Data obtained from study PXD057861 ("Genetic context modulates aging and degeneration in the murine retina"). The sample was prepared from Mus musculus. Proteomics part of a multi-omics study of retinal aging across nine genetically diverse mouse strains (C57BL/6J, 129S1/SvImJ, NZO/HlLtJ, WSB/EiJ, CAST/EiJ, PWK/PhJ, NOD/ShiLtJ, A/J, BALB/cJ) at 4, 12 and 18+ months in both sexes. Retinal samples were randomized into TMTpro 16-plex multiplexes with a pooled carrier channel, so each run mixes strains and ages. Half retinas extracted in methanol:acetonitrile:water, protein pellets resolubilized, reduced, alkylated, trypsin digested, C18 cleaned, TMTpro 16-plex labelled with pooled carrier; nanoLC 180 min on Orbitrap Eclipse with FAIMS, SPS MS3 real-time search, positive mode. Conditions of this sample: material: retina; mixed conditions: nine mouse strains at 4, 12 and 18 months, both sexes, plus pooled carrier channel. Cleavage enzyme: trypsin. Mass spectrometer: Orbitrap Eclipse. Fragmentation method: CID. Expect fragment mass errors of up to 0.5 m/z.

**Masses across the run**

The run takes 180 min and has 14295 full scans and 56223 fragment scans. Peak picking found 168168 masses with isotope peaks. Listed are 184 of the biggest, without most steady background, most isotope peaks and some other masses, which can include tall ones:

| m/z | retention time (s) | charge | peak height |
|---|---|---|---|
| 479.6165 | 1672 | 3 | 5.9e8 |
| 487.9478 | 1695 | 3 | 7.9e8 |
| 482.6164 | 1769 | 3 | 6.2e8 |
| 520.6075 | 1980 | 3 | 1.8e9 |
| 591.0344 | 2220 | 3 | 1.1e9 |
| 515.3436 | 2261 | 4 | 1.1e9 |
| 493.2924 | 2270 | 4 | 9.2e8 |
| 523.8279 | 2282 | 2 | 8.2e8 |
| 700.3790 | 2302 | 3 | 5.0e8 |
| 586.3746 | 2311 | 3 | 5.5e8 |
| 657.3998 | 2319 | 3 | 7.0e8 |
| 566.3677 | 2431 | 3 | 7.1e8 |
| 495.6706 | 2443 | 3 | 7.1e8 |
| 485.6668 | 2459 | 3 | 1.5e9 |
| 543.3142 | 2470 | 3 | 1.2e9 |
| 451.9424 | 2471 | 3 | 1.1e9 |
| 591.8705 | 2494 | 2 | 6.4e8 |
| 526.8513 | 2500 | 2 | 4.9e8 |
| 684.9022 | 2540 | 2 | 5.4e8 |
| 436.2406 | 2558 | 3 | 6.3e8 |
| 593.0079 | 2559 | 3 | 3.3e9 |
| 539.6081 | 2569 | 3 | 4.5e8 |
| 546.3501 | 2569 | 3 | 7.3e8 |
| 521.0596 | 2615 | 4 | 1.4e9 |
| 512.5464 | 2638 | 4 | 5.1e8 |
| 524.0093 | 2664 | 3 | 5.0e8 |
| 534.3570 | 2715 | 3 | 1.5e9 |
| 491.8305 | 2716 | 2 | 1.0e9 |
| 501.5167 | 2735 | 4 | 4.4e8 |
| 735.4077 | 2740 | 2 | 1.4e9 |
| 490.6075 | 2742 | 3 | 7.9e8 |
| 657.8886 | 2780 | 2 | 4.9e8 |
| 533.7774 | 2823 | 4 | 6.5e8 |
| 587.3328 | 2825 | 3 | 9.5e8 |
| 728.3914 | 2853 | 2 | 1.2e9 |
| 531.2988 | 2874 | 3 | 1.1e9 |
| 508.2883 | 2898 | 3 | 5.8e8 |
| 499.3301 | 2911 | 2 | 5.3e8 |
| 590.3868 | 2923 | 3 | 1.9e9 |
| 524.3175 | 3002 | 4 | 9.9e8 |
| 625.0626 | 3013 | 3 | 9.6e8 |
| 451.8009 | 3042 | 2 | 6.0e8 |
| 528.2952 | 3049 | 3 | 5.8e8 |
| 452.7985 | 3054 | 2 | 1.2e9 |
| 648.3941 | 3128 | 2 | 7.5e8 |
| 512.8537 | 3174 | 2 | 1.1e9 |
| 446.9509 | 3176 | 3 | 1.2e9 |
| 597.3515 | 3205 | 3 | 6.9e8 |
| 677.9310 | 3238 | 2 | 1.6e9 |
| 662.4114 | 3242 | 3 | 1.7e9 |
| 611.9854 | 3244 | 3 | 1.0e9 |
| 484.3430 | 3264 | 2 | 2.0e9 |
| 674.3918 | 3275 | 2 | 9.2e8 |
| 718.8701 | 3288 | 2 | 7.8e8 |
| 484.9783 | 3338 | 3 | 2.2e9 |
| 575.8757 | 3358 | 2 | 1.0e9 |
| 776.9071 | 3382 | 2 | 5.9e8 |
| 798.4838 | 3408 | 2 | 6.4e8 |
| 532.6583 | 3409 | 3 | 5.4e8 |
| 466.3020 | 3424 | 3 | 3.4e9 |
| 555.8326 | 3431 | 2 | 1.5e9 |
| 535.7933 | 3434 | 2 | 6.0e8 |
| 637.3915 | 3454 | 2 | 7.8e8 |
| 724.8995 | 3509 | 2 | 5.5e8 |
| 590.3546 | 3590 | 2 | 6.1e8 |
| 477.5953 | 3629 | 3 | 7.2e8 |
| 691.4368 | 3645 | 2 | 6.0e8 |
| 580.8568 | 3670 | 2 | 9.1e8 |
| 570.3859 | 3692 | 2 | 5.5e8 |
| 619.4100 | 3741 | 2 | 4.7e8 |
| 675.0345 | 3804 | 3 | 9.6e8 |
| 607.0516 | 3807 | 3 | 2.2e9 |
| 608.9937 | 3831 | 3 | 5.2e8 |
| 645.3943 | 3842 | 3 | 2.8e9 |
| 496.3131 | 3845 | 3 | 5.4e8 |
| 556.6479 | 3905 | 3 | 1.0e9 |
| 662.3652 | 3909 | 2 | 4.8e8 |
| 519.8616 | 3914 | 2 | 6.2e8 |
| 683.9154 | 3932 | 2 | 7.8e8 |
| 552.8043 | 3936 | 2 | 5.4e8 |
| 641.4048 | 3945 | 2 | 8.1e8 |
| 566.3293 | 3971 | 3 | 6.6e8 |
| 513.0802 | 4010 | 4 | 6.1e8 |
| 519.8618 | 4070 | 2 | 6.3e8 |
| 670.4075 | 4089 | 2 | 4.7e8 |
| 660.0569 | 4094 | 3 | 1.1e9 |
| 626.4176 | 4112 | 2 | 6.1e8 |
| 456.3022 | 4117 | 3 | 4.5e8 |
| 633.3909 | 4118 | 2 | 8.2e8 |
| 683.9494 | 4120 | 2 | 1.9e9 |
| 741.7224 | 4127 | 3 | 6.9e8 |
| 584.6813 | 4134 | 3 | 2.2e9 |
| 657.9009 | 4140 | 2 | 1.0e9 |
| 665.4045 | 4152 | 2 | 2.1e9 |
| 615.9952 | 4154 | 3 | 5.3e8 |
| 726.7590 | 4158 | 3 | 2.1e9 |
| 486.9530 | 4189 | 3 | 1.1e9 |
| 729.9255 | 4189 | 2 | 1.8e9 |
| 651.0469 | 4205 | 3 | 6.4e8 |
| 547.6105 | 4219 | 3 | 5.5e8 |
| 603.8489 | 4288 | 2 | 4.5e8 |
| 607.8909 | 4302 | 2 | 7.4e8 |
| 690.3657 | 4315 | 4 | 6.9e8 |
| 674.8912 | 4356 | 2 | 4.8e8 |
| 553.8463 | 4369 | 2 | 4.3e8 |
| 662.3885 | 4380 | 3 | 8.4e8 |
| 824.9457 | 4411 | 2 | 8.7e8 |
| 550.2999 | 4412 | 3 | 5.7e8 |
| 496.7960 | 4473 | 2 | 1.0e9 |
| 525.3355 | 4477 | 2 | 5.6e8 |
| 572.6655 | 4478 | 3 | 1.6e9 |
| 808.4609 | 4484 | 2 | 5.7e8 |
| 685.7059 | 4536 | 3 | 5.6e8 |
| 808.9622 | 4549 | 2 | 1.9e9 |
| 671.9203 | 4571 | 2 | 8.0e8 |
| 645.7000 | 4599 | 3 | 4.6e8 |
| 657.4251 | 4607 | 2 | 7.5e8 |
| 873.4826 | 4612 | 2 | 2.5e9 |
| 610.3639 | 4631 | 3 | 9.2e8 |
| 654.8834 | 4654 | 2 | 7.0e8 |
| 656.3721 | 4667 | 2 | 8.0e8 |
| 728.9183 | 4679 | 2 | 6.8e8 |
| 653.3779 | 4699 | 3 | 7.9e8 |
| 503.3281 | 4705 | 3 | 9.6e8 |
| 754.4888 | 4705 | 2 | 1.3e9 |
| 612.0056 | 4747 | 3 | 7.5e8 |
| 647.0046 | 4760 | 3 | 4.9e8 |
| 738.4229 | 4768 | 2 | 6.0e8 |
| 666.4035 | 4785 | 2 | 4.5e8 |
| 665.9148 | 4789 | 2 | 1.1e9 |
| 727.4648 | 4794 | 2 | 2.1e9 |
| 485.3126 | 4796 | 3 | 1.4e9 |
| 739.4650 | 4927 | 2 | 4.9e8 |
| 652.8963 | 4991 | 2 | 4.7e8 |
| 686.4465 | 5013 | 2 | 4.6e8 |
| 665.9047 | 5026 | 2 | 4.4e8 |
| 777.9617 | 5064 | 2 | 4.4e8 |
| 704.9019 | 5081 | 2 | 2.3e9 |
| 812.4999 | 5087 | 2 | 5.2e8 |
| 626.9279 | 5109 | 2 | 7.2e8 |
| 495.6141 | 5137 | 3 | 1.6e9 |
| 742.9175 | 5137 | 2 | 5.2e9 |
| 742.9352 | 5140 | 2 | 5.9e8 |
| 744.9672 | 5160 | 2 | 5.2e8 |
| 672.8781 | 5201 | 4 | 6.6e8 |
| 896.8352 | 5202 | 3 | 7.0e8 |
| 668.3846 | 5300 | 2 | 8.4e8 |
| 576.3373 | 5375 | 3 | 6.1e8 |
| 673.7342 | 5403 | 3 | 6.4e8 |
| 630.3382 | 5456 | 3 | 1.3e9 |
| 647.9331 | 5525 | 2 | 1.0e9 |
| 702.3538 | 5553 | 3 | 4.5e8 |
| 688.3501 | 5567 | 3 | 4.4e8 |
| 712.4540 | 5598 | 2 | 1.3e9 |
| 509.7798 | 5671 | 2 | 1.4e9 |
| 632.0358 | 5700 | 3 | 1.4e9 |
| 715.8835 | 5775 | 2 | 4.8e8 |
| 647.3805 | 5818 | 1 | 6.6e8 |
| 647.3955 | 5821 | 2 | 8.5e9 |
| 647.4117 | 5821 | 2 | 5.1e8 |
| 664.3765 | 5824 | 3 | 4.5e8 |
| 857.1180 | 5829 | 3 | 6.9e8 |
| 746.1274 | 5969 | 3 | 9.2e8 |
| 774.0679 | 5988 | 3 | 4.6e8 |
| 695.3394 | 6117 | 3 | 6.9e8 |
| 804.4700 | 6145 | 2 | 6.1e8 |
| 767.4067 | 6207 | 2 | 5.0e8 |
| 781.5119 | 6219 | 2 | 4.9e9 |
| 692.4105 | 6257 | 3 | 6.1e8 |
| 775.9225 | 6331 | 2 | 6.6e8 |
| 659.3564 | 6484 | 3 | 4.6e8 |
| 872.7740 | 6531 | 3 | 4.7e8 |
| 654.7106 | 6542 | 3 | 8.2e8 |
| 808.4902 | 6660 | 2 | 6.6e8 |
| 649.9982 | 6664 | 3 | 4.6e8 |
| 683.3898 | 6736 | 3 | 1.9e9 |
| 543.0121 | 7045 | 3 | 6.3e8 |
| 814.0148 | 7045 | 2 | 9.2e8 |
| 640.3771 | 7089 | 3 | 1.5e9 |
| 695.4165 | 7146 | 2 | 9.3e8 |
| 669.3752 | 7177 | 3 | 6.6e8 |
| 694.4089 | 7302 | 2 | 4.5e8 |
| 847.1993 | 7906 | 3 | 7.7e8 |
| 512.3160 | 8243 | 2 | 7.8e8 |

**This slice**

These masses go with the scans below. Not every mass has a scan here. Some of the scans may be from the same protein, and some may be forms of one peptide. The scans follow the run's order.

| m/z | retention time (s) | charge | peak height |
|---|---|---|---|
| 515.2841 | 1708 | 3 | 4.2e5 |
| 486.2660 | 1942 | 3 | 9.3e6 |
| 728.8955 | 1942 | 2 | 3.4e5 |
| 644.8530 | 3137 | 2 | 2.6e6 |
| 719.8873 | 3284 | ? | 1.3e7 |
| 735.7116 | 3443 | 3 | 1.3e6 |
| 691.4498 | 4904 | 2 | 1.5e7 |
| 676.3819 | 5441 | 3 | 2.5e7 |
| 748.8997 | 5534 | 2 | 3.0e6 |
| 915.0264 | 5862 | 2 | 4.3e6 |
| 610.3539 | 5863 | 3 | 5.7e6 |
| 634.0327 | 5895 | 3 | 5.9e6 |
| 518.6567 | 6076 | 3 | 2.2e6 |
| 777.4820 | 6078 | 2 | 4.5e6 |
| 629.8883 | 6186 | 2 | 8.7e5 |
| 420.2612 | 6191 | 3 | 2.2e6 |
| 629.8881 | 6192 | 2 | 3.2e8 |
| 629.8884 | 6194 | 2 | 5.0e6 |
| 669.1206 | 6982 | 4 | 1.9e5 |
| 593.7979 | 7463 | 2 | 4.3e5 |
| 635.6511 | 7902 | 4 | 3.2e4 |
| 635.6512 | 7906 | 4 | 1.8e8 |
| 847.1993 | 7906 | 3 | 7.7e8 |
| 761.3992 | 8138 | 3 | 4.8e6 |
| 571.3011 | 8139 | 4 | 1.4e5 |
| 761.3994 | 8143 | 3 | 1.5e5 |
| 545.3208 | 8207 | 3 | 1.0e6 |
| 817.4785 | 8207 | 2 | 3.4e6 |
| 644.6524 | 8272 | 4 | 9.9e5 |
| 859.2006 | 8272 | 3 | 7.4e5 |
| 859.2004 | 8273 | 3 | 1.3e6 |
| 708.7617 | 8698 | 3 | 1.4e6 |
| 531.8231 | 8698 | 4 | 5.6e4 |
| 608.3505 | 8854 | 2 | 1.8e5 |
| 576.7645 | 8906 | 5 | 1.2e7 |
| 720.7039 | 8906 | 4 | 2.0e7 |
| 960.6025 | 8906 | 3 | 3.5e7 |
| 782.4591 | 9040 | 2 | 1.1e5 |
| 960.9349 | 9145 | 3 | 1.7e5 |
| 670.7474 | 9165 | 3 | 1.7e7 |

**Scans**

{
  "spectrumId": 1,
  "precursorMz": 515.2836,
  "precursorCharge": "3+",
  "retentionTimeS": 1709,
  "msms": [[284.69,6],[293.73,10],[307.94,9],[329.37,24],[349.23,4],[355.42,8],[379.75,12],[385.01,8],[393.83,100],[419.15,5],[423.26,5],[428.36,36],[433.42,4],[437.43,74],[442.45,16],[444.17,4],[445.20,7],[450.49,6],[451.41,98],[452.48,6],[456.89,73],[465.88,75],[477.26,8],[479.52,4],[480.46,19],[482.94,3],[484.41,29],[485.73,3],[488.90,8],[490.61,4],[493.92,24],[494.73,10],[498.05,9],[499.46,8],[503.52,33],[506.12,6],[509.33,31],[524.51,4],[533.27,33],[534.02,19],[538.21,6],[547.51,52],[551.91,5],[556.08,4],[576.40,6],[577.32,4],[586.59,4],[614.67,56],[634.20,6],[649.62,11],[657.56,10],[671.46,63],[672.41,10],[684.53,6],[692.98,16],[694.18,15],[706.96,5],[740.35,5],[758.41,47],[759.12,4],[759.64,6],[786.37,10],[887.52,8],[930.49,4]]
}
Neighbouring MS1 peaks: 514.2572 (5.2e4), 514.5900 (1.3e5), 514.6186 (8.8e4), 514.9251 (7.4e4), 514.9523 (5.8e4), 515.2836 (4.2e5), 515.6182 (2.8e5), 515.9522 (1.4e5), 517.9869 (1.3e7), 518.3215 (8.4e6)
Fragment matches: 451.41 y1 +K(tmtpro) | 614.67 y2 +Y | 307.94 y2^2 | 671.46 y3 +G | 758.41 y4 +S | 379.75 y4^2 | 887.52 y5 +E | 551.91 y8^2 +SGA | 442.45 b1 +(tmtpro)-H | 586.59 b3 +SG | 293.73 b3^2 | 657.56 b4 +A | 329.37 b4^2 | 786.37 b5 +E | 393.83 b5^2 | 437.43 b6^2 +S | 930.49 b7 +G | 465.88 b7^2 | 547.51 b8^2 +Y | 433.42 y1-H2O | 428.36 b6-H2O^2 | 456.89 b7-H2O^2 | 509.33 precursor-H2O^3 | 452.48 y1 13C | 672.41 y3 13C
What it could be:
  (tmtpro)-HSGAESGYK(tmtpro) | very strong
From: Cell growth-regulating nucleolar protein (Lyar, Q08288)

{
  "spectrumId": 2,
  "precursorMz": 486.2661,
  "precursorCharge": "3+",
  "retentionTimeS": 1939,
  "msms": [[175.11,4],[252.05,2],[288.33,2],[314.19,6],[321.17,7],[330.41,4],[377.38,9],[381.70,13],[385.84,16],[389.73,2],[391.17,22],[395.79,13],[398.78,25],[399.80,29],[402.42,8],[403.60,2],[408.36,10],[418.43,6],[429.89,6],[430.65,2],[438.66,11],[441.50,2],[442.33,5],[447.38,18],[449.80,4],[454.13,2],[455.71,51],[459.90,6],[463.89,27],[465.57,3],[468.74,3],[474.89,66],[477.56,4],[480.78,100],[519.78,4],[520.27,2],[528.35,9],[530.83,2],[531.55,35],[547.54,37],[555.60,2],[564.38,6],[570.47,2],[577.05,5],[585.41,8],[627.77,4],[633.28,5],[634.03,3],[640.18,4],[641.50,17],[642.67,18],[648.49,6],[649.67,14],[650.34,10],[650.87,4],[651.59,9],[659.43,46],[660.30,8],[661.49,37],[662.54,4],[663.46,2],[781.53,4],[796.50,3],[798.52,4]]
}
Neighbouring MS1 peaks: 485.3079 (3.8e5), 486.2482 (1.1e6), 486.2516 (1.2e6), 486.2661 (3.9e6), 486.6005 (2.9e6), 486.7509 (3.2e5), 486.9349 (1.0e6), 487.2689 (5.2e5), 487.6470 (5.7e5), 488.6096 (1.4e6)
Fragment matches: 175.11 y1 +R | 288.33 y2 +L | 402.42 y3 +N | 531.55 y4 +E | 659.43 y5 +Q | 330.41 y5^2 | 796.50 y6 +H | 398.78 y6^2 | 455.71 y7^2 +N | 418.43 b1 +(tmtpro)-L | 547.54 b2 +E | 661.49 b3 +N | 798.52 b4 +H | 399.80 b4^2 | 463.89 b5^2 +Q | 528.35 b6^2 +E | 585.41 b7^2 +N | 403.60 y3 13C | 660.30 y5 13C | 662.54 b3 13C
What it could be:
  (tmtpro)-LENHQENLR | very strong
From: Cell growth-regulating nucleolar protein (Lyar, Q08288)

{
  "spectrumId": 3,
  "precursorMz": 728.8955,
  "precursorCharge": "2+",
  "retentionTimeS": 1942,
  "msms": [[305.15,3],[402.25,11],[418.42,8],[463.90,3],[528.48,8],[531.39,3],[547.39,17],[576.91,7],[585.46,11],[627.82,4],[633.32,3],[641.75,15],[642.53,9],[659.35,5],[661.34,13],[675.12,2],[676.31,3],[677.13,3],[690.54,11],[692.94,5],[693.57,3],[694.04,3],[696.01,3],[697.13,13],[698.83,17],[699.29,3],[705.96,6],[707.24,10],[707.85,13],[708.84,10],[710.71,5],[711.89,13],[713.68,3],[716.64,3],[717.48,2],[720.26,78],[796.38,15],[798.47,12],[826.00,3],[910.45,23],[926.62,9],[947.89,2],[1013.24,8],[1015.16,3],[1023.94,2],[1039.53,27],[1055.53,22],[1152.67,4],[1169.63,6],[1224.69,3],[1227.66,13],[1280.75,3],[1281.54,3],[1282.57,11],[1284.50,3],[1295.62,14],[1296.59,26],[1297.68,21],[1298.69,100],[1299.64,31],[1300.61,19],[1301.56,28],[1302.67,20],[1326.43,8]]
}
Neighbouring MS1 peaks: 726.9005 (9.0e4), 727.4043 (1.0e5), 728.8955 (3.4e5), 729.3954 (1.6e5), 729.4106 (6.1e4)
The same neutral mass as scan 2, at another charge and at about the same time. The peaks in common include scan 2's b2, b3, b4, b7^2, y3, y4, y5 and y6.
Fragment matches: 402.25 y3 +NLR | 531.39 y4 +E | 659.35 y5 +Q | 796.38 y6 +H | 910.45 y7 +N | 1039.53 y8 +E | 418.42 b1 +(tmtpro)-L | 547.39 b2 +E | 661.34 b3 +N | 798.47 b4 +H | 926.62 b5 +Q | 1055.53 b6 +E | 1169.63 b7 +N | 585.46 b7^2 | 1282.57 b8 +L | 1152.67 b7-NH3 | 633.32 a3 | 720.26 precursor-H2O^2
What it could be:
  (tmtpro)-LENHQENLR | very strong
From: Cell growth-regulating nucleolar protein (Lyar, Q08288)

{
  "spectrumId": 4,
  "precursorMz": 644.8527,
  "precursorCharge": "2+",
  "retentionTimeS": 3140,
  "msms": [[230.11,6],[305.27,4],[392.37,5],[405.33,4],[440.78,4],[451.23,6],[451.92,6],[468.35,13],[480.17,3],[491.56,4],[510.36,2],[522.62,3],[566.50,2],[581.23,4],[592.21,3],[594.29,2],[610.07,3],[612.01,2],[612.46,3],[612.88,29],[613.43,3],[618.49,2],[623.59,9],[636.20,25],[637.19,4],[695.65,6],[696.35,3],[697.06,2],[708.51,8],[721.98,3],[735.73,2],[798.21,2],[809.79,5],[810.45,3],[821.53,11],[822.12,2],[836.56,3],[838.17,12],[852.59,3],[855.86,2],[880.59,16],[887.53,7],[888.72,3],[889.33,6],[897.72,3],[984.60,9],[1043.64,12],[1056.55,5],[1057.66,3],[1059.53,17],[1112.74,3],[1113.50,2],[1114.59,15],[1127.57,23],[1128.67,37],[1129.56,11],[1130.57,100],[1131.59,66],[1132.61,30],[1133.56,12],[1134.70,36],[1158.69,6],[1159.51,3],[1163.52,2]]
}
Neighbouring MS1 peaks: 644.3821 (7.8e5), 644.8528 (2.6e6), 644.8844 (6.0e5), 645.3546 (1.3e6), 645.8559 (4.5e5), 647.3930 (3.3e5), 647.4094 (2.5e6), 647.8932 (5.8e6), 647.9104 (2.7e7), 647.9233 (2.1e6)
Fragment matches: 708.51 y6 | 821.53 y7 +L | 468.35 b1 +(tmtpro)-Y | 695.65 b3 +LN | 880.59 b5 +NA | 1043.64 b6 +Y | 1114.59 b7 +A | 392.37 y3-NH3 | 852.59 a5 | 636.20 precursor-H2O^2
What it could be:
  (tmtpro)-YLNNAYAR | strong
From: Chloride intracellular channel protein 6 (Clic6, Q8BHB9)

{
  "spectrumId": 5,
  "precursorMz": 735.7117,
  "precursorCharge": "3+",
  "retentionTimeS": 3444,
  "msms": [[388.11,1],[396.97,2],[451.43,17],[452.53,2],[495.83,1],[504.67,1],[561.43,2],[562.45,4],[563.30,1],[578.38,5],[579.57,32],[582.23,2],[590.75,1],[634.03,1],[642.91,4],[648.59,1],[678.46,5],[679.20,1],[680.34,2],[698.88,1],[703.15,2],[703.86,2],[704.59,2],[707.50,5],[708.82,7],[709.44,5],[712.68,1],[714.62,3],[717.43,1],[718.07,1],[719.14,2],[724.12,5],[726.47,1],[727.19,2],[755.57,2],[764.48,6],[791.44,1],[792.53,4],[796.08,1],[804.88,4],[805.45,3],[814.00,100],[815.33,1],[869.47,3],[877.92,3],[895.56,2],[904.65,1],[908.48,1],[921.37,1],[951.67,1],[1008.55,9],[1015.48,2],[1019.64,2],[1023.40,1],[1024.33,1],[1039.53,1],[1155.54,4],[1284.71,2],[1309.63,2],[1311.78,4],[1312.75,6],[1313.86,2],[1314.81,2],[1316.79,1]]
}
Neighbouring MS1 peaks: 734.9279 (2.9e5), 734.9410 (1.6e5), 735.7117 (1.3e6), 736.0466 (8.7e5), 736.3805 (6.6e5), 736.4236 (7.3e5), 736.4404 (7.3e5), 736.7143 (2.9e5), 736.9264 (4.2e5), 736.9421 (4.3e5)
Fragment matches: 451.43 y1 +K(tmtpro) | 579.57 y2 +Q | 678.46 y3 +V | 792.53 y4 +N | 895.56 b6 | 1008.55 b7 +L | 1155.54 b8 +M(ox) | 578.38 b8^2 | 642.91 b9^2 +E | 707.50 b10^2 +E | 814.00 b12^2 +NV | 877.92 b13^2 +Q | 561.43 y2-H2O | 562.45 y2-NH3 | 804.88 b12-H2O^2 | 452.53 y1 13C | 563.30 y2-NH3 13C
What it could be:
  (tmtpro)-SGTEDTLM(ox)EENVQK(tmtpro) | very strong
From: Secretagogin (Scgn, Q91WD9)

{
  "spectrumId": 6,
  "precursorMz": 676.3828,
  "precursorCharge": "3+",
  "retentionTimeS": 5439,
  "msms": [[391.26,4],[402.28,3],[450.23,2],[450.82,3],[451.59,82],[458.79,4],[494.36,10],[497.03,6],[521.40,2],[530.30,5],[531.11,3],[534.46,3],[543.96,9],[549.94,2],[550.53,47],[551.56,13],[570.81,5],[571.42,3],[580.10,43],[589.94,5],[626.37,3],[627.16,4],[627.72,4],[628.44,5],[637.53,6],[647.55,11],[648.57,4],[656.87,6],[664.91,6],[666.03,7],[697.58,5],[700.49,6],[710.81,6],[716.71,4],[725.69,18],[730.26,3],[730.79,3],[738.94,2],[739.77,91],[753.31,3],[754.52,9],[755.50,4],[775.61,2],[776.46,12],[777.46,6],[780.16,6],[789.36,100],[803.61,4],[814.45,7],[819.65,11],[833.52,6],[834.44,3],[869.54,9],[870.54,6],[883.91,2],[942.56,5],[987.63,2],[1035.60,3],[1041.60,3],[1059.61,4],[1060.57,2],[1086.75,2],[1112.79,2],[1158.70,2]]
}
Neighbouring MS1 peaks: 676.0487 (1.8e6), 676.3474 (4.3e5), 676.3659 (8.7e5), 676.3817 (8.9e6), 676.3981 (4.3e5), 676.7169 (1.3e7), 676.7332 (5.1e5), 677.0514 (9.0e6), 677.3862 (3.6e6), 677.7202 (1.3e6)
Fragment matches: 451.59 y1 +K(tmtpro) | 550.53 y2 +V | 697.58 y3 +F | 754.52 y4 +G | 869.54 y5 +D | 626.37 y9^2 | 534.46 b3 +(tmtpro)-TGA | 647.55 b4 +L | 776.46 b5 +E | 833.52 b6 +G | 1059.61 b8 +PE | 530.30 b8^2 | 1158.70 b9 +V | 580.10 b9^2 | 739.77 b12^2 +DGF | 789.36 b13^2 +V | 1041.60 b8-H2O | 551.56 y2 13C | 648.57 b4 13C | 755.50 y4 13C | 777.46 b5 13C | 834.44 b6 13C | 870.54 y5 13C | 1060.57 b8 13C
What it could be:
  (tmtpro)-TGALEGPEVDGFVK(tmtpro) | very strong
From: Secretagogin (Scgn, Q91WD9)

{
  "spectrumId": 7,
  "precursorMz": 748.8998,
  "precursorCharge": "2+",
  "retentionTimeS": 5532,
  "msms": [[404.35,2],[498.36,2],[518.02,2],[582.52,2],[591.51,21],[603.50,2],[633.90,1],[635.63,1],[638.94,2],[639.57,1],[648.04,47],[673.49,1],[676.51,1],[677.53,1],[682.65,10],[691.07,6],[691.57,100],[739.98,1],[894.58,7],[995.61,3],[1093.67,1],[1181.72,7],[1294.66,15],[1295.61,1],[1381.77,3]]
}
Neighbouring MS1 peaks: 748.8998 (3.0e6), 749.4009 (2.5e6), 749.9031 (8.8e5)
Fragment matches: 404.35 b1 +(tmtpro)-V | 676.51 b4 +TNG | 894.58 b6 +AF | 995.61 b7 +T | 1181.72 b9 +GE | 1294.66 b10 +I | 1381.77 b11 +S | 591.51 a3 | 1295.61 b10 13C
What it could be:
  (tmtpro)-VTNGAFTGEISP | very strong
From: Triosephosphate isomerase (Tpi1, P17751)

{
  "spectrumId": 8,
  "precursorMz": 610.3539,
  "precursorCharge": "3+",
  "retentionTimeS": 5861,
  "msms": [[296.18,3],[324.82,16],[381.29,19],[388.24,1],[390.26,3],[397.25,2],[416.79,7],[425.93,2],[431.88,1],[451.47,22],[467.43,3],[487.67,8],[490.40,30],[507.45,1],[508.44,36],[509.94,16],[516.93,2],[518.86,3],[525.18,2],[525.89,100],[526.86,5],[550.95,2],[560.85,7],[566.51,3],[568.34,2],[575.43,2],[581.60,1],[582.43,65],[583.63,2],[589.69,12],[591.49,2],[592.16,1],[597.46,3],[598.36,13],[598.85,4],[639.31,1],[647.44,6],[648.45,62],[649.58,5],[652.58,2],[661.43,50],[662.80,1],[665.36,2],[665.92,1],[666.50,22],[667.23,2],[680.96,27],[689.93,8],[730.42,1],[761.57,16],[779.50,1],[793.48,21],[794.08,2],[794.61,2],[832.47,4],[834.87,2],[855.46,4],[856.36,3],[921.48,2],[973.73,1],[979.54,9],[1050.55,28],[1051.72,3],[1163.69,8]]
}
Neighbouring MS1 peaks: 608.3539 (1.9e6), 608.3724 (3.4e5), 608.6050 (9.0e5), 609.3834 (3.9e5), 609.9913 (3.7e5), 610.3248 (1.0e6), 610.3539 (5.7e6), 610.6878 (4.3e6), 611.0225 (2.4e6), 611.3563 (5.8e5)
Fragment matches: 451.47 y1 +K(tmtpro) | 508.44 y2 +G | 666.50 y4 +GT | 779.50 y5 +I | 390.26 y5^2 | 518.86 y7^2 +WA | 597.46 b2 +(tmtpro)-YE | 793.48 b4 +PV | 397.25 b4^2 | 979.54 b5 +W | 1050.55 b6 +A | 525.89 b6^2 | 1163.69 b7 +I | 582.43 b7^2 | 661.43 b9^2 +GT | 689.93 b10^2 +G | 648.45 y4-H2O | 761.57 y5-H2O | 381.29 y5-H2O^2 | 832.47 y6-H2O | 416.79 y6-H2O^2 | 509.94 y7-H2O^2 | 680.96 b10-H2O^2 | 490.40 y2-H2O or b5^2 | 649.58 y4-H2O 13C | 1051.72 b6 13C
What it could be:
  (tmtpro)-YEPVWAIGTGK(tmtpro) | very strong
From: Triosephosphate isomerase (Tpi1, P17751)

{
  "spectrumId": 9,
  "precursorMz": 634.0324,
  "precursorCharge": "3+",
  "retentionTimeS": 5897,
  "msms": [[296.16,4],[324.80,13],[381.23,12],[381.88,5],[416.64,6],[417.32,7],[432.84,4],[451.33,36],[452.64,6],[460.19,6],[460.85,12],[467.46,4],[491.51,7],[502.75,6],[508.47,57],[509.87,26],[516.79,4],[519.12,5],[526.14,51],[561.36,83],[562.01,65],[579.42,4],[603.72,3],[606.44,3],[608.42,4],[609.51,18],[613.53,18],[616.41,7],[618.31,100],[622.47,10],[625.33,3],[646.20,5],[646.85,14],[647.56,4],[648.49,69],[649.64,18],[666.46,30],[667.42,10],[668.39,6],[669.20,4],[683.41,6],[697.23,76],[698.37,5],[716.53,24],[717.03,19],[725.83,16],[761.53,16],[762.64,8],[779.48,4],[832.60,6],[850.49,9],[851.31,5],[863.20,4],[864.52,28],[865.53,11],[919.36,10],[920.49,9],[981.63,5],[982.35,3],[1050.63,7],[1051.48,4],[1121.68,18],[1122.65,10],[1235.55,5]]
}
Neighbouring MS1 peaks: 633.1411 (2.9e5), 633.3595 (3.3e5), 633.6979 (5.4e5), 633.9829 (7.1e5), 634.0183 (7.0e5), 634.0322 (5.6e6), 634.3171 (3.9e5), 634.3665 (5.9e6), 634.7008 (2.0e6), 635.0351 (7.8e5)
Compared with scan 8, this peptide measures about 71.04 Da heavier. Shared peaks include that scan's y1, y2, y4 and y5. Moved by the same mass, divided by the ion's charge: scan 8's b4 to 864.52 (b5 here), b5 to 1050.63 (b6 here), b6 to 1121.68 (b7 here), b6^2 to 561.36 (b7^2 here), b7^2 to 618.31 (b8^2 here).
Fragment matches: 451.33 y1 +K(tmtpro) | 508.47 y2 +G | 609.51 y3 +T | 666.46 y4 +G | 779.48 y5 +I | 850.49 y6 +A | 864.52 b5 | 1050.63 b6 +W | 526.14 b6^2 | 1121.68 b7 +A | 561.36 b7^2 | 618.31 b8^2 +I | 646.85 b9^2 +G | 697.23 b10^2 +T | 725.83 b11^2 +G | 648.49 y4-H2O | 761.53 y5-H2O | 832.60 y6-H2O | 509.87 y7-H2O^2 | 516.79 b6-H2O^2 | 716.53 b11-H2O^2 | 649.64 y4-H2O 13C | 667.42 y4 13C | 762.64 y5-H2O 13C | 851.31 y6 13C | 865.53 b5 13C | 1051.48 b6 13C | 1122.65 b7 13C
What it could be:
  (tmtpro)-AYEPVWAIGTGK(tmtpro) | very strong
From: Triosephosphate isomerase (Tpi1, P17751)

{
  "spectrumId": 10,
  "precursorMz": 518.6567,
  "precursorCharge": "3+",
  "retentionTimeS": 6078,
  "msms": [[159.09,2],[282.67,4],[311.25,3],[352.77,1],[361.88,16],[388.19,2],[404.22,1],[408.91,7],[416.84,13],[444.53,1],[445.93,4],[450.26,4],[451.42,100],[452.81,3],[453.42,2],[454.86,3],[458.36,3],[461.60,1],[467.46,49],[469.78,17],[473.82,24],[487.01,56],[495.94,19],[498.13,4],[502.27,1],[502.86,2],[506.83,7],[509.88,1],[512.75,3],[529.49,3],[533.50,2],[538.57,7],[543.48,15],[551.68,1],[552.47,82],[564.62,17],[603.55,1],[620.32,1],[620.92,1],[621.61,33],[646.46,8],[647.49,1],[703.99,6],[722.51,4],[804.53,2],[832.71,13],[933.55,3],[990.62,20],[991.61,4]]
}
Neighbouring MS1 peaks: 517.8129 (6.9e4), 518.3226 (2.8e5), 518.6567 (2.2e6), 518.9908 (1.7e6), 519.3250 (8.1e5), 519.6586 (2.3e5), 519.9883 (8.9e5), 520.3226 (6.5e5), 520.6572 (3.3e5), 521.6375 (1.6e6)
Fragment matches: 451.42 y1 +K(tmtpro) | 564.62 y2 +I | 621.61 y3 +G | 311.25 y3^2 | 722.51 y4 +T | 361.88 y4^2 | 454.86 y5^2 +W | 646.46 b3 +(tmtpro)-VEL | 832.71 b4 +W | 416.84 b4^2 | 933.55 b5 +T | 467.46 b5^2 | 990.62 b6 +G | 495.94 b6^2 | 552.47 b7^2 +I | 445.93 y5-H2O^2 | 458.36 b5-H2O^2 | 487.01 b6-H2O^2 | 543.48 b7-H2O^2 | 512.75 precursor-H2O^3 | 647.49 b3 13C | 991.61 b6 13C
What it could be:
  (tmtpro)-VELWTGIK(tmtpro) | very strong
From: Selenoprotein H (Selenoh, Q3UQA7)

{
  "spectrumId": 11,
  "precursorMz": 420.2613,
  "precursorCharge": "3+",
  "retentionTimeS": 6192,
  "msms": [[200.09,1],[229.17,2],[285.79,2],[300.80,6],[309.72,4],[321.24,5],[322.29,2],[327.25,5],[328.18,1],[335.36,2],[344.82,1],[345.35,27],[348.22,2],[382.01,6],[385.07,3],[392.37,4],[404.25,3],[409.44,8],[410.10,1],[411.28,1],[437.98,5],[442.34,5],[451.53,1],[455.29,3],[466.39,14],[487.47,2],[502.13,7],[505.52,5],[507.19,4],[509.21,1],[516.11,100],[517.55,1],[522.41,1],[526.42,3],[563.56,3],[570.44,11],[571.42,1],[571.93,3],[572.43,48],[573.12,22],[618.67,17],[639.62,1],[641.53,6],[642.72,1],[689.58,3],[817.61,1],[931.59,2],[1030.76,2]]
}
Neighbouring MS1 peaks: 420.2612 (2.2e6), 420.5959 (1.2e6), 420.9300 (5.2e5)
Fragment matches: 442.34 y5 | 570.44 y6 +Q | 641.53 y7 +A | 404.25 b1 +(tmtpro)-V | 505.52 b2 +T | 618.67 b3 +I | 689.58 b4 +A | 345.35 b4^2 | 817.61 b5 +Q | 409.44 b5^2 | 437.98 b6^2 +G | 466.39 b7^2 +G | 1030.76 b8 +V | 516.11 b8^2 | 572.43 b9^2 +L | 563.56 b9-H2O^2 | 571.42 y6 13C | 642.72 y7 13C
What it could be:
  (tmtpro)-VTIAQGGVLP | strong
From: Histone H2AX (H2ax, P27661) (or a close relative)

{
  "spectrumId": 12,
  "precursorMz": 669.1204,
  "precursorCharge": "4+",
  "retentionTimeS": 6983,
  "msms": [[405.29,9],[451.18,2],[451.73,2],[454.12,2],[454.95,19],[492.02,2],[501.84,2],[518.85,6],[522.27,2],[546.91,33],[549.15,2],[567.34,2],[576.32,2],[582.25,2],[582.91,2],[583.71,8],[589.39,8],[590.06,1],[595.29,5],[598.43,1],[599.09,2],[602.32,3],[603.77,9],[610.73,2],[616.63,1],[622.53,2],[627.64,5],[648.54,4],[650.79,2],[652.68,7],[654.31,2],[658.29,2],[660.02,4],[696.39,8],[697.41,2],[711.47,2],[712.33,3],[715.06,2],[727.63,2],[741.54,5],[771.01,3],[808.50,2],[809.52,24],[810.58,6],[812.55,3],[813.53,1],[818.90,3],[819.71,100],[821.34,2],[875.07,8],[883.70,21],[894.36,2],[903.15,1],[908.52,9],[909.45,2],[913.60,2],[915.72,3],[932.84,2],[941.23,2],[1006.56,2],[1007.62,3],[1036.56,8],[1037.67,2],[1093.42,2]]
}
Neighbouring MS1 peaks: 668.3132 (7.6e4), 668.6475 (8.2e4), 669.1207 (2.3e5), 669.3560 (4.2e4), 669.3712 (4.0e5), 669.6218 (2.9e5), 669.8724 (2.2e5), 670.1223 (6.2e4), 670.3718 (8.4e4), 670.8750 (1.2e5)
Fragment matches: 771.01 y11^2 | 819.71 y12^2 +P | 546.91 y12^3 | 883.70 y13^2 +Q | 567.34 b2 +(tmtpro)-MM | 696.39 b3 +E | 809.52 b4 +L | 405.29 b4^2 | 908.52 b5 +V | 454.95 b5^2 | 1036.56 b6 +Q | 697.41 b3 13C | 810.58 b4 13C | 909.45 b5 13C | 1037.67 b6 13C
What it could be:
  (tmtpro)-MMELVQPSISGVDLDK(tmtpro)FR | very strong
From: Secretagogin (Scgn, Q91WD9)

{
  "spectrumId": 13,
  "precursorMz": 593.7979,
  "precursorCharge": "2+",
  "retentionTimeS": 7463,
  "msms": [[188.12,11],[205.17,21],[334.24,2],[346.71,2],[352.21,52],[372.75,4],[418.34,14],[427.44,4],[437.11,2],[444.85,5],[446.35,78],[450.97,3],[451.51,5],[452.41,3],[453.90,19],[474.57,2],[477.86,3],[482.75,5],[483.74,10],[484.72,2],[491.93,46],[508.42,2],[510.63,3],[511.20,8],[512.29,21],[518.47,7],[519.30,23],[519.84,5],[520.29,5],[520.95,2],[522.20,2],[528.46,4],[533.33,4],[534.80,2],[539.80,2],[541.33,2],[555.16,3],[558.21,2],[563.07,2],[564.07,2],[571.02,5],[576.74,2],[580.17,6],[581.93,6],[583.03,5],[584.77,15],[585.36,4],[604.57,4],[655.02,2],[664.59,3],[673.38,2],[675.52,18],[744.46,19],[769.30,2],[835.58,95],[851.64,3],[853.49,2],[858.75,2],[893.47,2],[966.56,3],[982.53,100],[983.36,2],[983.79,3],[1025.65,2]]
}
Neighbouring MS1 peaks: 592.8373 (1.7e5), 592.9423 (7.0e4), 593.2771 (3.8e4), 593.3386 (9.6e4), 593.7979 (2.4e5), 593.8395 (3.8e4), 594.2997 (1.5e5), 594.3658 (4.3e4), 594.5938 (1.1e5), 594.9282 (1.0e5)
Fragment matches: 205.17 y1 +W | 352.21 y2 +F | 512.29 y3 +C(cam) | 769.30 y6 +DAA | 418.34 b1 +(tmtpro)-L | 533.33 b2 +D | 675.52 b4 +AA | 835.58 b5 +C(cam) | 982.53 b6 +F | 188.12 y1-NH3 | 334.24 y2-H2O | 584.77 precursor-H2O^2 | 983.36 b6 13C
What it could be:
  (tmtpro)-LDAAC(cam)FW | very strong
From: Secretagogin (Scgn, Q91WD9)

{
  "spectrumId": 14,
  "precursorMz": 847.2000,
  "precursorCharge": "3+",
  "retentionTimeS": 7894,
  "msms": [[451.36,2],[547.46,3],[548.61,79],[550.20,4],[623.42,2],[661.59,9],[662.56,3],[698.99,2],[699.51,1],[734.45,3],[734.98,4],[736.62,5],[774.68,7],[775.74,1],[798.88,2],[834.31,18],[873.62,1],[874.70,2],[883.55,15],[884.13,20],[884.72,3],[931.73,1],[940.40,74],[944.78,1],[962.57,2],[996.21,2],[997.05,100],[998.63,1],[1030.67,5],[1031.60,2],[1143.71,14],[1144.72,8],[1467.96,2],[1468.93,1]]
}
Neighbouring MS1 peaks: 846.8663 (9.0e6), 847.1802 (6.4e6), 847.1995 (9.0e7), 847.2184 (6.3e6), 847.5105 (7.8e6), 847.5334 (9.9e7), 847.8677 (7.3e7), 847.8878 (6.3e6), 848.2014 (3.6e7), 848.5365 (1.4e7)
Fragment matches: 548.61 y2 +PK(tmtpro) | 661.59 y3 +L | 774.68 y4 +L | 944.78 y6 +AV | 1030.67 b8 | 1143.71 b9 +L | 1467.96 b12 +PNI | 734.45 b12^2 | 798.88 b13^2 +Q | 834.31 b14^2 +A | 883.55 b15^2 +V | 940.40 b16^2 +L | 997.05 b17^2 +L | 662.56 y3 13C | 775.74 y4 13C | 1031.60 b8 13C | 1144.72 b9 13C | 1468.93 b12 13C
What it could be:
  (tmtpro)-VTIAQGGVLPNIQAVLLPK(tmtpro) | very strong
From: Histone H2AX (H2ax, P27661) (or a close relative)

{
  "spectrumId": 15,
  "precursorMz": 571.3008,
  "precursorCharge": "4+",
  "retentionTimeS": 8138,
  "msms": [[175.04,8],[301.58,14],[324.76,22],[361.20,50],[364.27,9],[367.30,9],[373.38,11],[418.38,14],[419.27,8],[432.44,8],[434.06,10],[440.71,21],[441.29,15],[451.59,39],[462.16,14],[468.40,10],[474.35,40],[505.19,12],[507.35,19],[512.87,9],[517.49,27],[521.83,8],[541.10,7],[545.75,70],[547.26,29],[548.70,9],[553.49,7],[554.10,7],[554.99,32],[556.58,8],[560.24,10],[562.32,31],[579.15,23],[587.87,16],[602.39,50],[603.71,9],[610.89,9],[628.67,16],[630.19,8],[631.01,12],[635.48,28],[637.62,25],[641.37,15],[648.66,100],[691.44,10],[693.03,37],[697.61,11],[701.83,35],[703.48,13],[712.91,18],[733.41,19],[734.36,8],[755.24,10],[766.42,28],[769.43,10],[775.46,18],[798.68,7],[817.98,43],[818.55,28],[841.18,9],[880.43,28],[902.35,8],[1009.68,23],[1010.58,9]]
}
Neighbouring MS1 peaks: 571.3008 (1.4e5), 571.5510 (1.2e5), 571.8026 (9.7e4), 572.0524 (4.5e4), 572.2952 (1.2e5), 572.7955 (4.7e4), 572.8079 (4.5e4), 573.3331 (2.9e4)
Fragment matches: 175.04 y1 +R | 361.20 y2 +W | 474.35 y3 +I | 602.39 y4 +Q | 733.41 y5 +M | 367.30 y5^2 | 880.43 y6 +F | 554.99 y8^2 +VE | 712.91 y11^2 +DNS | 769.43 y12^2 +L | 817.98 y13^2 +P | 418.38 b1 +(tmtpro)-L | 547.26 b2 +E | 587.87 b8^2 | 637.62 b9^2 +V | 701.83 b10^2 +E | 775.46 b11^2 +F | 841.18 b12^2 +M | 693.03 b10-H2O^2 | 766.42 b11-H2O^2 | 734.36 y5 13C
What it could be:
  (tmtpro)-LETPLDNSVEFMQIWR | very strong
From: Secretagogin (Scgn, Q91WD9)

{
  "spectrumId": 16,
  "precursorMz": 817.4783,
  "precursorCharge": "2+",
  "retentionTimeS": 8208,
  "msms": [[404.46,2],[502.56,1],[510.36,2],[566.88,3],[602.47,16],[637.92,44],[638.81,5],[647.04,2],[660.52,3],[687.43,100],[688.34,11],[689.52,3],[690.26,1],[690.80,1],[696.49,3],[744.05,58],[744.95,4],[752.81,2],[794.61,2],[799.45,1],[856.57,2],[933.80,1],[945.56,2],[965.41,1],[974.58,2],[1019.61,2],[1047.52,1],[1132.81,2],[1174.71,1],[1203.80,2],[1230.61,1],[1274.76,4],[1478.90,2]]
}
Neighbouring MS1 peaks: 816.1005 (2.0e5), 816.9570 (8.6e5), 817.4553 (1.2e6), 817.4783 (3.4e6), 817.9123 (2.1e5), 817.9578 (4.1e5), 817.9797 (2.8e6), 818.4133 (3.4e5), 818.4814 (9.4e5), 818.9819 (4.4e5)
Fragment matches: 660.52 b5 | 856.57 b7 +PV | 1019.61 b8 +Y | 1132.81 b9 +L | 1203.80 b10 +A | 602.47 b10^2 | 1274.76 b11 +A
What it could be:
  (tmtpro)-VGAGAPVYLAAVLE | strong
From: Histone H2AX (H2ax, P27661) (or a close relative)

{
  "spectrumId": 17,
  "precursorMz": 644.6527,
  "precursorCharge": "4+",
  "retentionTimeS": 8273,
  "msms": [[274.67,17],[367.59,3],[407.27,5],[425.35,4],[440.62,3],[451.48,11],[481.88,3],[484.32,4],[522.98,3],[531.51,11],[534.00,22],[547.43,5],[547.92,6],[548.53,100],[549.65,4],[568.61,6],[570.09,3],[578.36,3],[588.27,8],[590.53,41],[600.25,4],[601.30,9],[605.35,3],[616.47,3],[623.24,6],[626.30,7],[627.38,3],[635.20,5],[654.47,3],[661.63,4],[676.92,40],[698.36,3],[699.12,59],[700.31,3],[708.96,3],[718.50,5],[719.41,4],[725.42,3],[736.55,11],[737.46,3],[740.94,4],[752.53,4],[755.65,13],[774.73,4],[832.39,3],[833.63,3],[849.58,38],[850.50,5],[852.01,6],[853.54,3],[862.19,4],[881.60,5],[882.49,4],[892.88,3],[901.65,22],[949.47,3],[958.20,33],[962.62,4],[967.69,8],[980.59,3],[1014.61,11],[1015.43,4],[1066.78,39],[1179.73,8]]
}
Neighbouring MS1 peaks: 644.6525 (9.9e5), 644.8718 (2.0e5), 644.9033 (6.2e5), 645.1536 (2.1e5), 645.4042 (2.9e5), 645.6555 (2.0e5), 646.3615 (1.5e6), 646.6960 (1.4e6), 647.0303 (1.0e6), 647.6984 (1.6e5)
Compared with scan 14, the neutral mass is about 36.00 Da heavier. Recurring here: scan 14's y2, y3 and y4. Shifted by that mass, divided by the ion's charge: that scan's b8 to 1066.78 (b12 here), b12^2 to 752.53 (b16^2 here), b15^2 to 901.65 (b19^2 here), b16^2 to 958.20 (b20^2 here), b17^2 to 1014.61 (b21^2 here).
Fragment matches: 451.48 y1 +K(tmtpro) | 548.53 y2 +P | 274.67 y2^2 | 661.63 y3 +L | 774.73 y4 +L | 699.12 y10^2 | 755.65 y11^2 +L | 862.19 y14^2 +GGV | 654.47 b7 | 853.54 b9 +AQ | 967.69 b11 +GG | 1066.78 b12 +V | 534.00 b12^2 | 590.53 b13^2 +L | 752.53 b16^2 +PNI | 901.65 b19^2 +QAV | 958.20 b20^2 +L | 1014.61 b21^2 +L | 531.51 y2-NH3 | 549.65 y2 13C
What it could be:
  LLGGVTIAQGGVLPNIQAVLLPK(tmtpro) | very strong
From: Histone H2AX (H2ax, P27661) (or a close relative)

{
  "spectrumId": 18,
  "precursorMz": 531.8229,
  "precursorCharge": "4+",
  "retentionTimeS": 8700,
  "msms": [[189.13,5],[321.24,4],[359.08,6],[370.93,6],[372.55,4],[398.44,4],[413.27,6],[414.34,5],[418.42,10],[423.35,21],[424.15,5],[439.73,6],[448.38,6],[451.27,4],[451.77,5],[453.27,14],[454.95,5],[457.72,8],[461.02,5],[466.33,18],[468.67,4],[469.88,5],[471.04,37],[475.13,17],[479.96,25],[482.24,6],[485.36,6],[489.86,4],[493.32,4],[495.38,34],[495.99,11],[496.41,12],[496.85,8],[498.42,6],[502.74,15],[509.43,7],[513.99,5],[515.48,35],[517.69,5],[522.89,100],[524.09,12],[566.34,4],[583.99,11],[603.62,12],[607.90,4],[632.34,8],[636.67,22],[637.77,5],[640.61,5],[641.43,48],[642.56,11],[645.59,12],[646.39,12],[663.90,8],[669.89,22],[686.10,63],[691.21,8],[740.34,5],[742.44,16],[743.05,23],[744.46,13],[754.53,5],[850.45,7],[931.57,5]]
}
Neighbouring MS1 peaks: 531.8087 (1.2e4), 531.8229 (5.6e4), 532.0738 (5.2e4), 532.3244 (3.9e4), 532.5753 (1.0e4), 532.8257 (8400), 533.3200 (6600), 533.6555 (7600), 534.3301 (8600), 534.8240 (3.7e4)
Fragment matches: 189.13 y2 +AV | 641.43 y6 | 754.53 y7 +L | 418.42 b1 +(tmtpro)-L | 645.59 b4 +LGG | 744.46 b5 +V | 423.35 b6^2 +T | 479.96 b7^2 +I | 515.48 b8^2 +A | 607.90 b10^2 +QG | 636.67 b11^2 +G | 686.10 b12^2 +V | 742.44 b13^2 +L | 413.27 y4-NH3 | 642.56 y6 13C
What it could be:
  (tmtpro)-LLGGVTIAQGGVLPNIQAV | strong
From: Histone H2AX (H2ax, P27661) (or a close relative)

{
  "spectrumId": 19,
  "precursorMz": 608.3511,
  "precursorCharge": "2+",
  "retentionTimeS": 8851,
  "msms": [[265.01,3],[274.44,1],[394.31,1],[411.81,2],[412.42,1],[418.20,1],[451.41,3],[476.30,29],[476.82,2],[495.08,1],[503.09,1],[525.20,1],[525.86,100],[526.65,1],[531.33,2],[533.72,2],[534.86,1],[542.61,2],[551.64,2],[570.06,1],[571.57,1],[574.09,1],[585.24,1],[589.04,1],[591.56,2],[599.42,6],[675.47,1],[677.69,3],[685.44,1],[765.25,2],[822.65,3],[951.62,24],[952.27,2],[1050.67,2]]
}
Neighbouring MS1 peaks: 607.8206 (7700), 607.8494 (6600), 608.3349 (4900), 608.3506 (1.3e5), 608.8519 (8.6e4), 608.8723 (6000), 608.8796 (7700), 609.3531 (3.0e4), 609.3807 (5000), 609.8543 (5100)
Fragment matches: 265.01 y2 +VF | 822.65 b5 | 951.62 b6 +E | 1050.67 b7 +V | 599.42 precursor-H2O^2
What it could be:
  (tmtpro)-LLGSFEVF | very strong
From: Ribosomal L1 domain-containing protein 1 (Rsl1d1, Q8BVY0)

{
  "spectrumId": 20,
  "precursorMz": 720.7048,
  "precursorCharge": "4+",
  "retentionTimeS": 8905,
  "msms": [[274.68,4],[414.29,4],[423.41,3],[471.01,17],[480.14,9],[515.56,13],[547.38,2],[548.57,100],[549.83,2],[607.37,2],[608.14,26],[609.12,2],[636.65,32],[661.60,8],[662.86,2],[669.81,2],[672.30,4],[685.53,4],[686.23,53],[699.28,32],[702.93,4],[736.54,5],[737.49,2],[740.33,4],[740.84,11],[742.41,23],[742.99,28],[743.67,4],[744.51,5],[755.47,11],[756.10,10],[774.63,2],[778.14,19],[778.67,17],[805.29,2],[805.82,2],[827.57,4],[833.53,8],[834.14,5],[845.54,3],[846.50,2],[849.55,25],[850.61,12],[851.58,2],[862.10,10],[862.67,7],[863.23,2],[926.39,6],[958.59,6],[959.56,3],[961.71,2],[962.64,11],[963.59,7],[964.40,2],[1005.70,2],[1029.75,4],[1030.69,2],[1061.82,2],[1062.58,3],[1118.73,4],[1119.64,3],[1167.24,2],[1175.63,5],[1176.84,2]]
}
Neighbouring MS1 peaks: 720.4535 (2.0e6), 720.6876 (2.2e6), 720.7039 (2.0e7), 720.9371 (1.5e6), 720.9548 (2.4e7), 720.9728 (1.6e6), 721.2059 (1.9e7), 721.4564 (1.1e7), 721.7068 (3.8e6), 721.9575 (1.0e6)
Against scan 17, the neutral mass is about 304.21 Da heavier. Recurring here: scan 17's y2, y3, y4, y10^2, y11^2 and y14^2. Shifted by that mass, divided by the ion's charge: scan 17's b7 to 958.59, b12^2 to 686.23, b13^2 to 742.41.
Fragment matches: 548.57 y2 +PK(tmtpro) | 661.60 y3 +L | 774.63 y4 +L | 699.28 y10^2 | 755.47 y11^2 +L | 805.29 y12^2 +V | 862.10 y14^2 +GG | 926.39 y15^2 +Q | 961.71 y16^2 +A | 744.51 b5 | 845.54 b6 +T | 958.59 b7 +I | 480.14 b7^2 | 1029.75 b8 +A | 515.56 b8^2 | 608.14 b10^2 +QG | 636.65 b11^2 +G | 686.23 b12^2 +V | 742.41 b13^2 +L | 827.57 b6-H2O | 846.50 b6 13C | 959.56 b7 13C | 1030.69 b8 13C
What it could be:
  (tmtpro)-LLGGVTIAQGGVLPNIQAVLLPK(tmtpro) | very strong
From: Histone H2AX (H2ax, P27661) (or a close relative)

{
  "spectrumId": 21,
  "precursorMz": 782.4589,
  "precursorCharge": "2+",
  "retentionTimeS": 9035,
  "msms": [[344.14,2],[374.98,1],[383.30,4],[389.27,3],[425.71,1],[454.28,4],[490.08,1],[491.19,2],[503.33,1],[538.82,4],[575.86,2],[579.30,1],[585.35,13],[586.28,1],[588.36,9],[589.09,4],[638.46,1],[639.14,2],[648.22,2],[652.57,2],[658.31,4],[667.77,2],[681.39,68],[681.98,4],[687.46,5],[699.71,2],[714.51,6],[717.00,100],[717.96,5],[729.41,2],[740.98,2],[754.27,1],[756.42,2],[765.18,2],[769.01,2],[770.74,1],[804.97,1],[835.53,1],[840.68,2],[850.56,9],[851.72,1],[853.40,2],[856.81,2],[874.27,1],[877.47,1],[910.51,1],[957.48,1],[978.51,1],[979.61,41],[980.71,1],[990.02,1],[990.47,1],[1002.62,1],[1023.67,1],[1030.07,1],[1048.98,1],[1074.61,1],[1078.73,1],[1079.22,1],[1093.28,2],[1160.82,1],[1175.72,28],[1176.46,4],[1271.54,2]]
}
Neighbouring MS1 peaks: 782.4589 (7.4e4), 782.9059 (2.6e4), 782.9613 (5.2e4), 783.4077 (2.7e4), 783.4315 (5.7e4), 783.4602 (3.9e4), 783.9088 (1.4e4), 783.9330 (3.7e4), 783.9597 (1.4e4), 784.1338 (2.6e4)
Fragment matches: 389.27 y3 +WAI | 585.35 y5 +PV | 714.51 y6 +E | 687.46 b4 | 850.56 b5 +Y | 979.61 b6 +E | 1175.72 b8 +PV | 588.36 a3 | 586.28 y5 13C | 851.72 b5 13C | 980.71 b6 13C
What it could be:
  (tmtpro)-VVLAYEPVWAI | very strong
From: Triosephosphate isomerase (Tpi1, P17751)

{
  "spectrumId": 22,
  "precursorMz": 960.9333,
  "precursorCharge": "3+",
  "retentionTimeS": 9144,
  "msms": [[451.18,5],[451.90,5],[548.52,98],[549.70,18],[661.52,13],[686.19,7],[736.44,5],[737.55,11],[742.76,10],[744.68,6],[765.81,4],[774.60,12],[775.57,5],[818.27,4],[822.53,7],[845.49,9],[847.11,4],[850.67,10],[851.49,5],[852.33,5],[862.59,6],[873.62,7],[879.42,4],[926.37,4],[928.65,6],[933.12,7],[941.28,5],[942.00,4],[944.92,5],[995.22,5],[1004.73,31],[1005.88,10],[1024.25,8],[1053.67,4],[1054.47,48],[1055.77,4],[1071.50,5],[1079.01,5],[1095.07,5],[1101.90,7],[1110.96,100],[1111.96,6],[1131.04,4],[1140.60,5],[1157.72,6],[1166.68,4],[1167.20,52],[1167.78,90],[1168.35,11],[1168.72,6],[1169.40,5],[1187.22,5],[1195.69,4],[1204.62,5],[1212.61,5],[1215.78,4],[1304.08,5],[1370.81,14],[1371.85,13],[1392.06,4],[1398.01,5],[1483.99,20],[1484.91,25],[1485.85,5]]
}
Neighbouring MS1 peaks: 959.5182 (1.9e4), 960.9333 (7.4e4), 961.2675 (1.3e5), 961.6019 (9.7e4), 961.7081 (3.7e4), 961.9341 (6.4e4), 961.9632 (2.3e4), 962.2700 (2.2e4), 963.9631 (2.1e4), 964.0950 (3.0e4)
Relative to scan 20, the neutral mass is about 0.99 Da heavier. Recurring here: scan 20's b5, b6, b13^2, y2, y3, y4 and y14^2.
Fragment matches: 548.52 y2 +PK(tmtpro) | 661.52 y3 +L | 774.60 y4 +L | 873.62 y5 +V | 1398.01 y10 | 862.59 y14^2 | 744.68 b5 | 845.49 b6 +T | 1157.72 b9 +IAQ | 1370.81 b12 +GGV | 1483.99 b13 +L | 742.76 b13^2 | 1004.73 b18^2 | 1054.47 b19^2 +V | 1110.96 b20^2 +L | 1167.20 b21^2 +L | 1215.78 b22^2 +P | 1055.77 y7-NH3 | 549.70 y2 13C | 775.57 y4 13C | 1371.85 b12 13C
What it could be:
  (tmtpro)-LLGGVTIAQGGVLPN(deam)IQAVLLPK(tmtpro) | moderate
  (tmtpro)-LLGGVTIAQGGVLPNIQ(deam)AVLLPK(tmtpro) | very weak
From: Histone H2AX (H2ax, P27661) (or a close relative)

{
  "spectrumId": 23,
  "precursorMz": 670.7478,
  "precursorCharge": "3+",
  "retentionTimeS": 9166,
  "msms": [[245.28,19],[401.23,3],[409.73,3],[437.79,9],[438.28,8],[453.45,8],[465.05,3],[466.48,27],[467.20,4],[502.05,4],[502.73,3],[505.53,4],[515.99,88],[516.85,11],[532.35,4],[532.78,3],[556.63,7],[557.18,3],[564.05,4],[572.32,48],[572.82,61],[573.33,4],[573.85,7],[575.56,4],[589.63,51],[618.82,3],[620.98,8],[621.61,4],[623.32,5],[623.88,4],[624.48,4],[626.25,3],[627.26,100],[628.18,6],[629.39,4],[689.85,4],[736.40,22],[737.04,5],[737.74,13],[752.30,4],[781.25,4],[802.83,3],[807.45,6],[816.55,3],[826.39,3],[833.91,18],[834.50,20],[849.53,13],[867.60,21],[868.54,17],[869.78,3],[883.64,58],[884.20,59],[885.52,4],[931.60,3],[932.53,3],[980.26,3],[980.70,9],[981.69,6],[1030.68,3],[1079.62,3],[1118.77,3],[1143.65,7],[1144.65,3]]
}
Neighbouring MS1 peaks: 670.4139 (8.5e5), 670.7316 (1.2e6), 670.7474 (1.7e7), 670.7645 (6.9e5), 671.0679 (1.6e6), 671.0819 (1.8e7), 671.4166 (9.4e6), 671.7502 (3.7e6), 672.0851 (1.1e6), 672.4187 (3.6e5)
Relative to scan 14, the neutral mass is about 529.36 Da lighter. The peaks in common include scan 14's b8, b9, b14^2 and b15^2. Moved by the same mass: that scan's y4 to 245.28 (y2 here).
Fragment matches: 245.28 y2 +LL | 867.60 y8 | 980.70 y9 +L | 1079.62 y10 +V | 505.53 b2 +(tmtpro)-VT | 437.79 b6^2 | 931.60 b7 +G | 466.48 b7^2 | 1030.68 b8 +V | 515.99 b8^2 | 1143.65 b9 +L | 572.82 b9^2 | 620.98 b10^2 +P | 833.91 b14^2 | 883.64 b15^2 +V | 981.69 y9 13C | 1144.65 b9 13C
What it could be:
  (tmtpro)-VTIAQGGVLPNIQAVLL | strong
From: Histone H2AX (H2ax, P27661) (or a close relative)

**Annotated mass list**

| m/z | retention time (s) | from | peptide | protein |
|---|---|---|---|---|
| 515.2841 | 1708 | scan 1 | (tmtpro)-HSGAESGYK(tmtpro) | Lyar |
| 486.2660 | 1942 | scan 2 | (tmtpro)-LENHQENLR | Lyar |
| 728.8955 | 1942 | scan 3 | (tmtpro)-LENHQENLR | Lyar |
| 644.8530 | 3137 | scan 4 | (tmtpro)-YLNNAYAR | Clic6 |
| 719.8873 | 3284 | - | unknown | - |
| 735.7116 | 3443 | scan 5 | (tmtpro)-SGTEDTLM(ox)EENVQK(tmtpro) | Scgn |
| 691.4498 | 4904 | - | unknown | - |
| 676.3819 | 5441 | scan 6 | (tmtpro)-TGALEGPEVDGFVK(tmtpro) | Scgn |
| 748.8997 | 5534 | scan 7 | (tmtpro)-VTNGAFTGEISP | Tpi1 |
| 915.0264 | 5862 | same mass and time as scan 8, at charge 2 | (tmtpro)-YEPVWAIGTGK(tmtpro) | Tpi1 |
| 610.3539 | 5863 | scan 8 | (tmtpro)-YEPVWAIGTGK(tmtpro) | Tpi1 |
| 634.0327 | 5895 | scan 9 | (tmtpro)-AYEPVWAIGTGK(tmtpro) | Tpi1 |
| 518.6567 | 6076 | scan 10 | (tmtpro)-VELWTGIK(tmtpro) | Selenoh |
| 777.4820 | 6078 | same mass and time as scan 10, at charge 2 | (tmtpro)-VELWTGIK(tmtpro) | Selenoh |
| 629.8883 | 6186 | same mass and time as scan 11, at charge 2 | (tmtpro)-VTIAQGGVLP | H2ax (or a close relative) |
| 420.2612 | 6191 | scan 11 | (tmtpro)-VTIAQGGVLP | H2ax (or a close relative) |
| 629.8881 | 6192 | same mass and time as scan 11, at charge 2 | (tmtpro)-VTIAQGGVLP | H2ax (or a close relative) |
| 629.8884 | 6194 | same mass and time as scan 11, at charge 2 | (tmtpro)-VTIAQGGVLP | H2ax (or a close relative) |
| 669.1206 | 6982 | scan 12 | (tmtpro)-MMELVQPSISGVDLDK(tmtpro)FR | Scgn |
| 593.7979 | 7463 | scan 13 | (tmtpro)-LDAAC(cam)FW | Scgn |
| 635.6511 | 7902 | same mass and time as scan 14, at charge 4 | (tmtpro)-VTIAQGGVLPNIQAVLLPK(tmtpro) | H2ax (or a close relative) |
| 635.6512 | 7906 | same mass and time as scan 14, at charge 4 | (tmtpro)-VTIAQGGVLPNIQAVLLPK(tmtpro) | H2ax (or a close relative) |
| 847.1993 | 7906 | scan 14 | (tmtpro)-VTIAQGGVLPNIQAVLLPK(tmtpro) | H2ax (or a close relative) |
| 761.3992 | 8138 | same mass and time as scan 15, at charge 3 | (tmtpro)-LETPLDNSVEFMQIWR | Scgn |
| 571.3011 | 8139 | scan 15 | (tmtpro)-LETPLDNSVEFMQIWR | Scgn |
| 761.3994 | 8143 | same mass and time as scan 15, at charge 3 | (tmtpro)-LETPLDNSVEFMQIWR | Scgn |
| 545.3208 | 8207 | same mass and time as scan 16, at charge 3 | (tmtpro)-VGAGAPVYLAAVLE | H2ax (or a close relative) |
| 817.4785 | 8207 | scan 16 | (tmtpro)-VGAGAPVYLAAVLE | H2ax (or a close relative) |
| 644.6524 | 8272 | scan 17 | LLGGVTIAQGGVLPNIQAVLLPK(tmtpro) | H2ax (or a close relative) |
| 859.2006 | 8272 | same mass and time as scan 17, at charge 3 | LLGGVTIAQGGVLPNIQAVLLPK(tmtpro) | H2ax (or a close relative) |
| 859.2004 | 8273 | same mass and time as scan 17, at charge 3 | LLGGVTIAQGGVLPNIQAVLLPK(tmtpro) | H2ax (or a close relative) |
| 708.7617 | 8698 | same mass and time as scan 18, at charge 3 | (tmtpro)-LLGGVTIAQGGVLPNIQAV | H2ax (or a close relative) |
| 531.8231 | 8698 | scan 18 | (tmtpro)-LLGGVTIAQGGVLPNIQAV | H2ax (or a close relative) |
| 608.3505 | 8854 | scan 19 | (tmtpro)-LLGSFEVF | Rsl1d1 |
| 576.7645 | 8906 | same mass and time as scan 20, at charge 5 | (tmtpro)-LLGGVTIAQGGVLPNIQAVLLPK(tmtpro) | H2ax (or a close relative) |
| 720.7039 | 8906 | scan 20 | (tmtpro)-LLGGVTIAQGGVLPNIQAVLLPK(tmtpro) | H2ax (or a close relative) |
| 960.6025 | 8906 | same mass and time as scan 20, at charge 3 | (tmtpro)-LLGGVTIAQGGVLPNIQAVLLPK(tmtpro) | H2ax (or a close relative) |
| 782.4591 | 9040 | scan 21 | (tmtpro)-VVLAYEPVWAI | Tpi1 |
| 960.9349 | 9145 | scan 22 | (tmtpro)-LLGGVTIAQGGVLPN(deam)IQAVLLPK(tmtpro) (site uncertain) | H2ax (or a close relative) |
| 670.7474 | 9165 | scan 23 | (tmtpro)-VTIAQGGVLPNIQAVLL | H2ax (or a close relative) |

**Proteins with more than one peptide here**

- Scans 1, 2 and 3: 2 peptides of Cell growth-regulating nucleolar protein (Lyar, Q08288). These scans cover residues 205-213 and 284-292 of its 388 residues.
- Scans 5, 6, 12, 13 and 15: 5 peptides of Secretagogin (Scgn, Q91WD9). These scans cover residues 12-18, 48-61, 100-115, 214-227 and 229-246 of its 276 residues.
- Scans 7, 8, 9 and 21: 4 peptides of Triosephosphate isomerase (Tpi1, P17751). These scans cover residues 70-81 and 161-175 of its 249 residues.
- Scans 11, 14, 16, 17, 18, 20, 22 and 23: 6 peptides of Histone H2AX (H2ax, P27661). These scans cover residues 44-57 and 97-119 of its 143 residues. Each could also come from a close relative.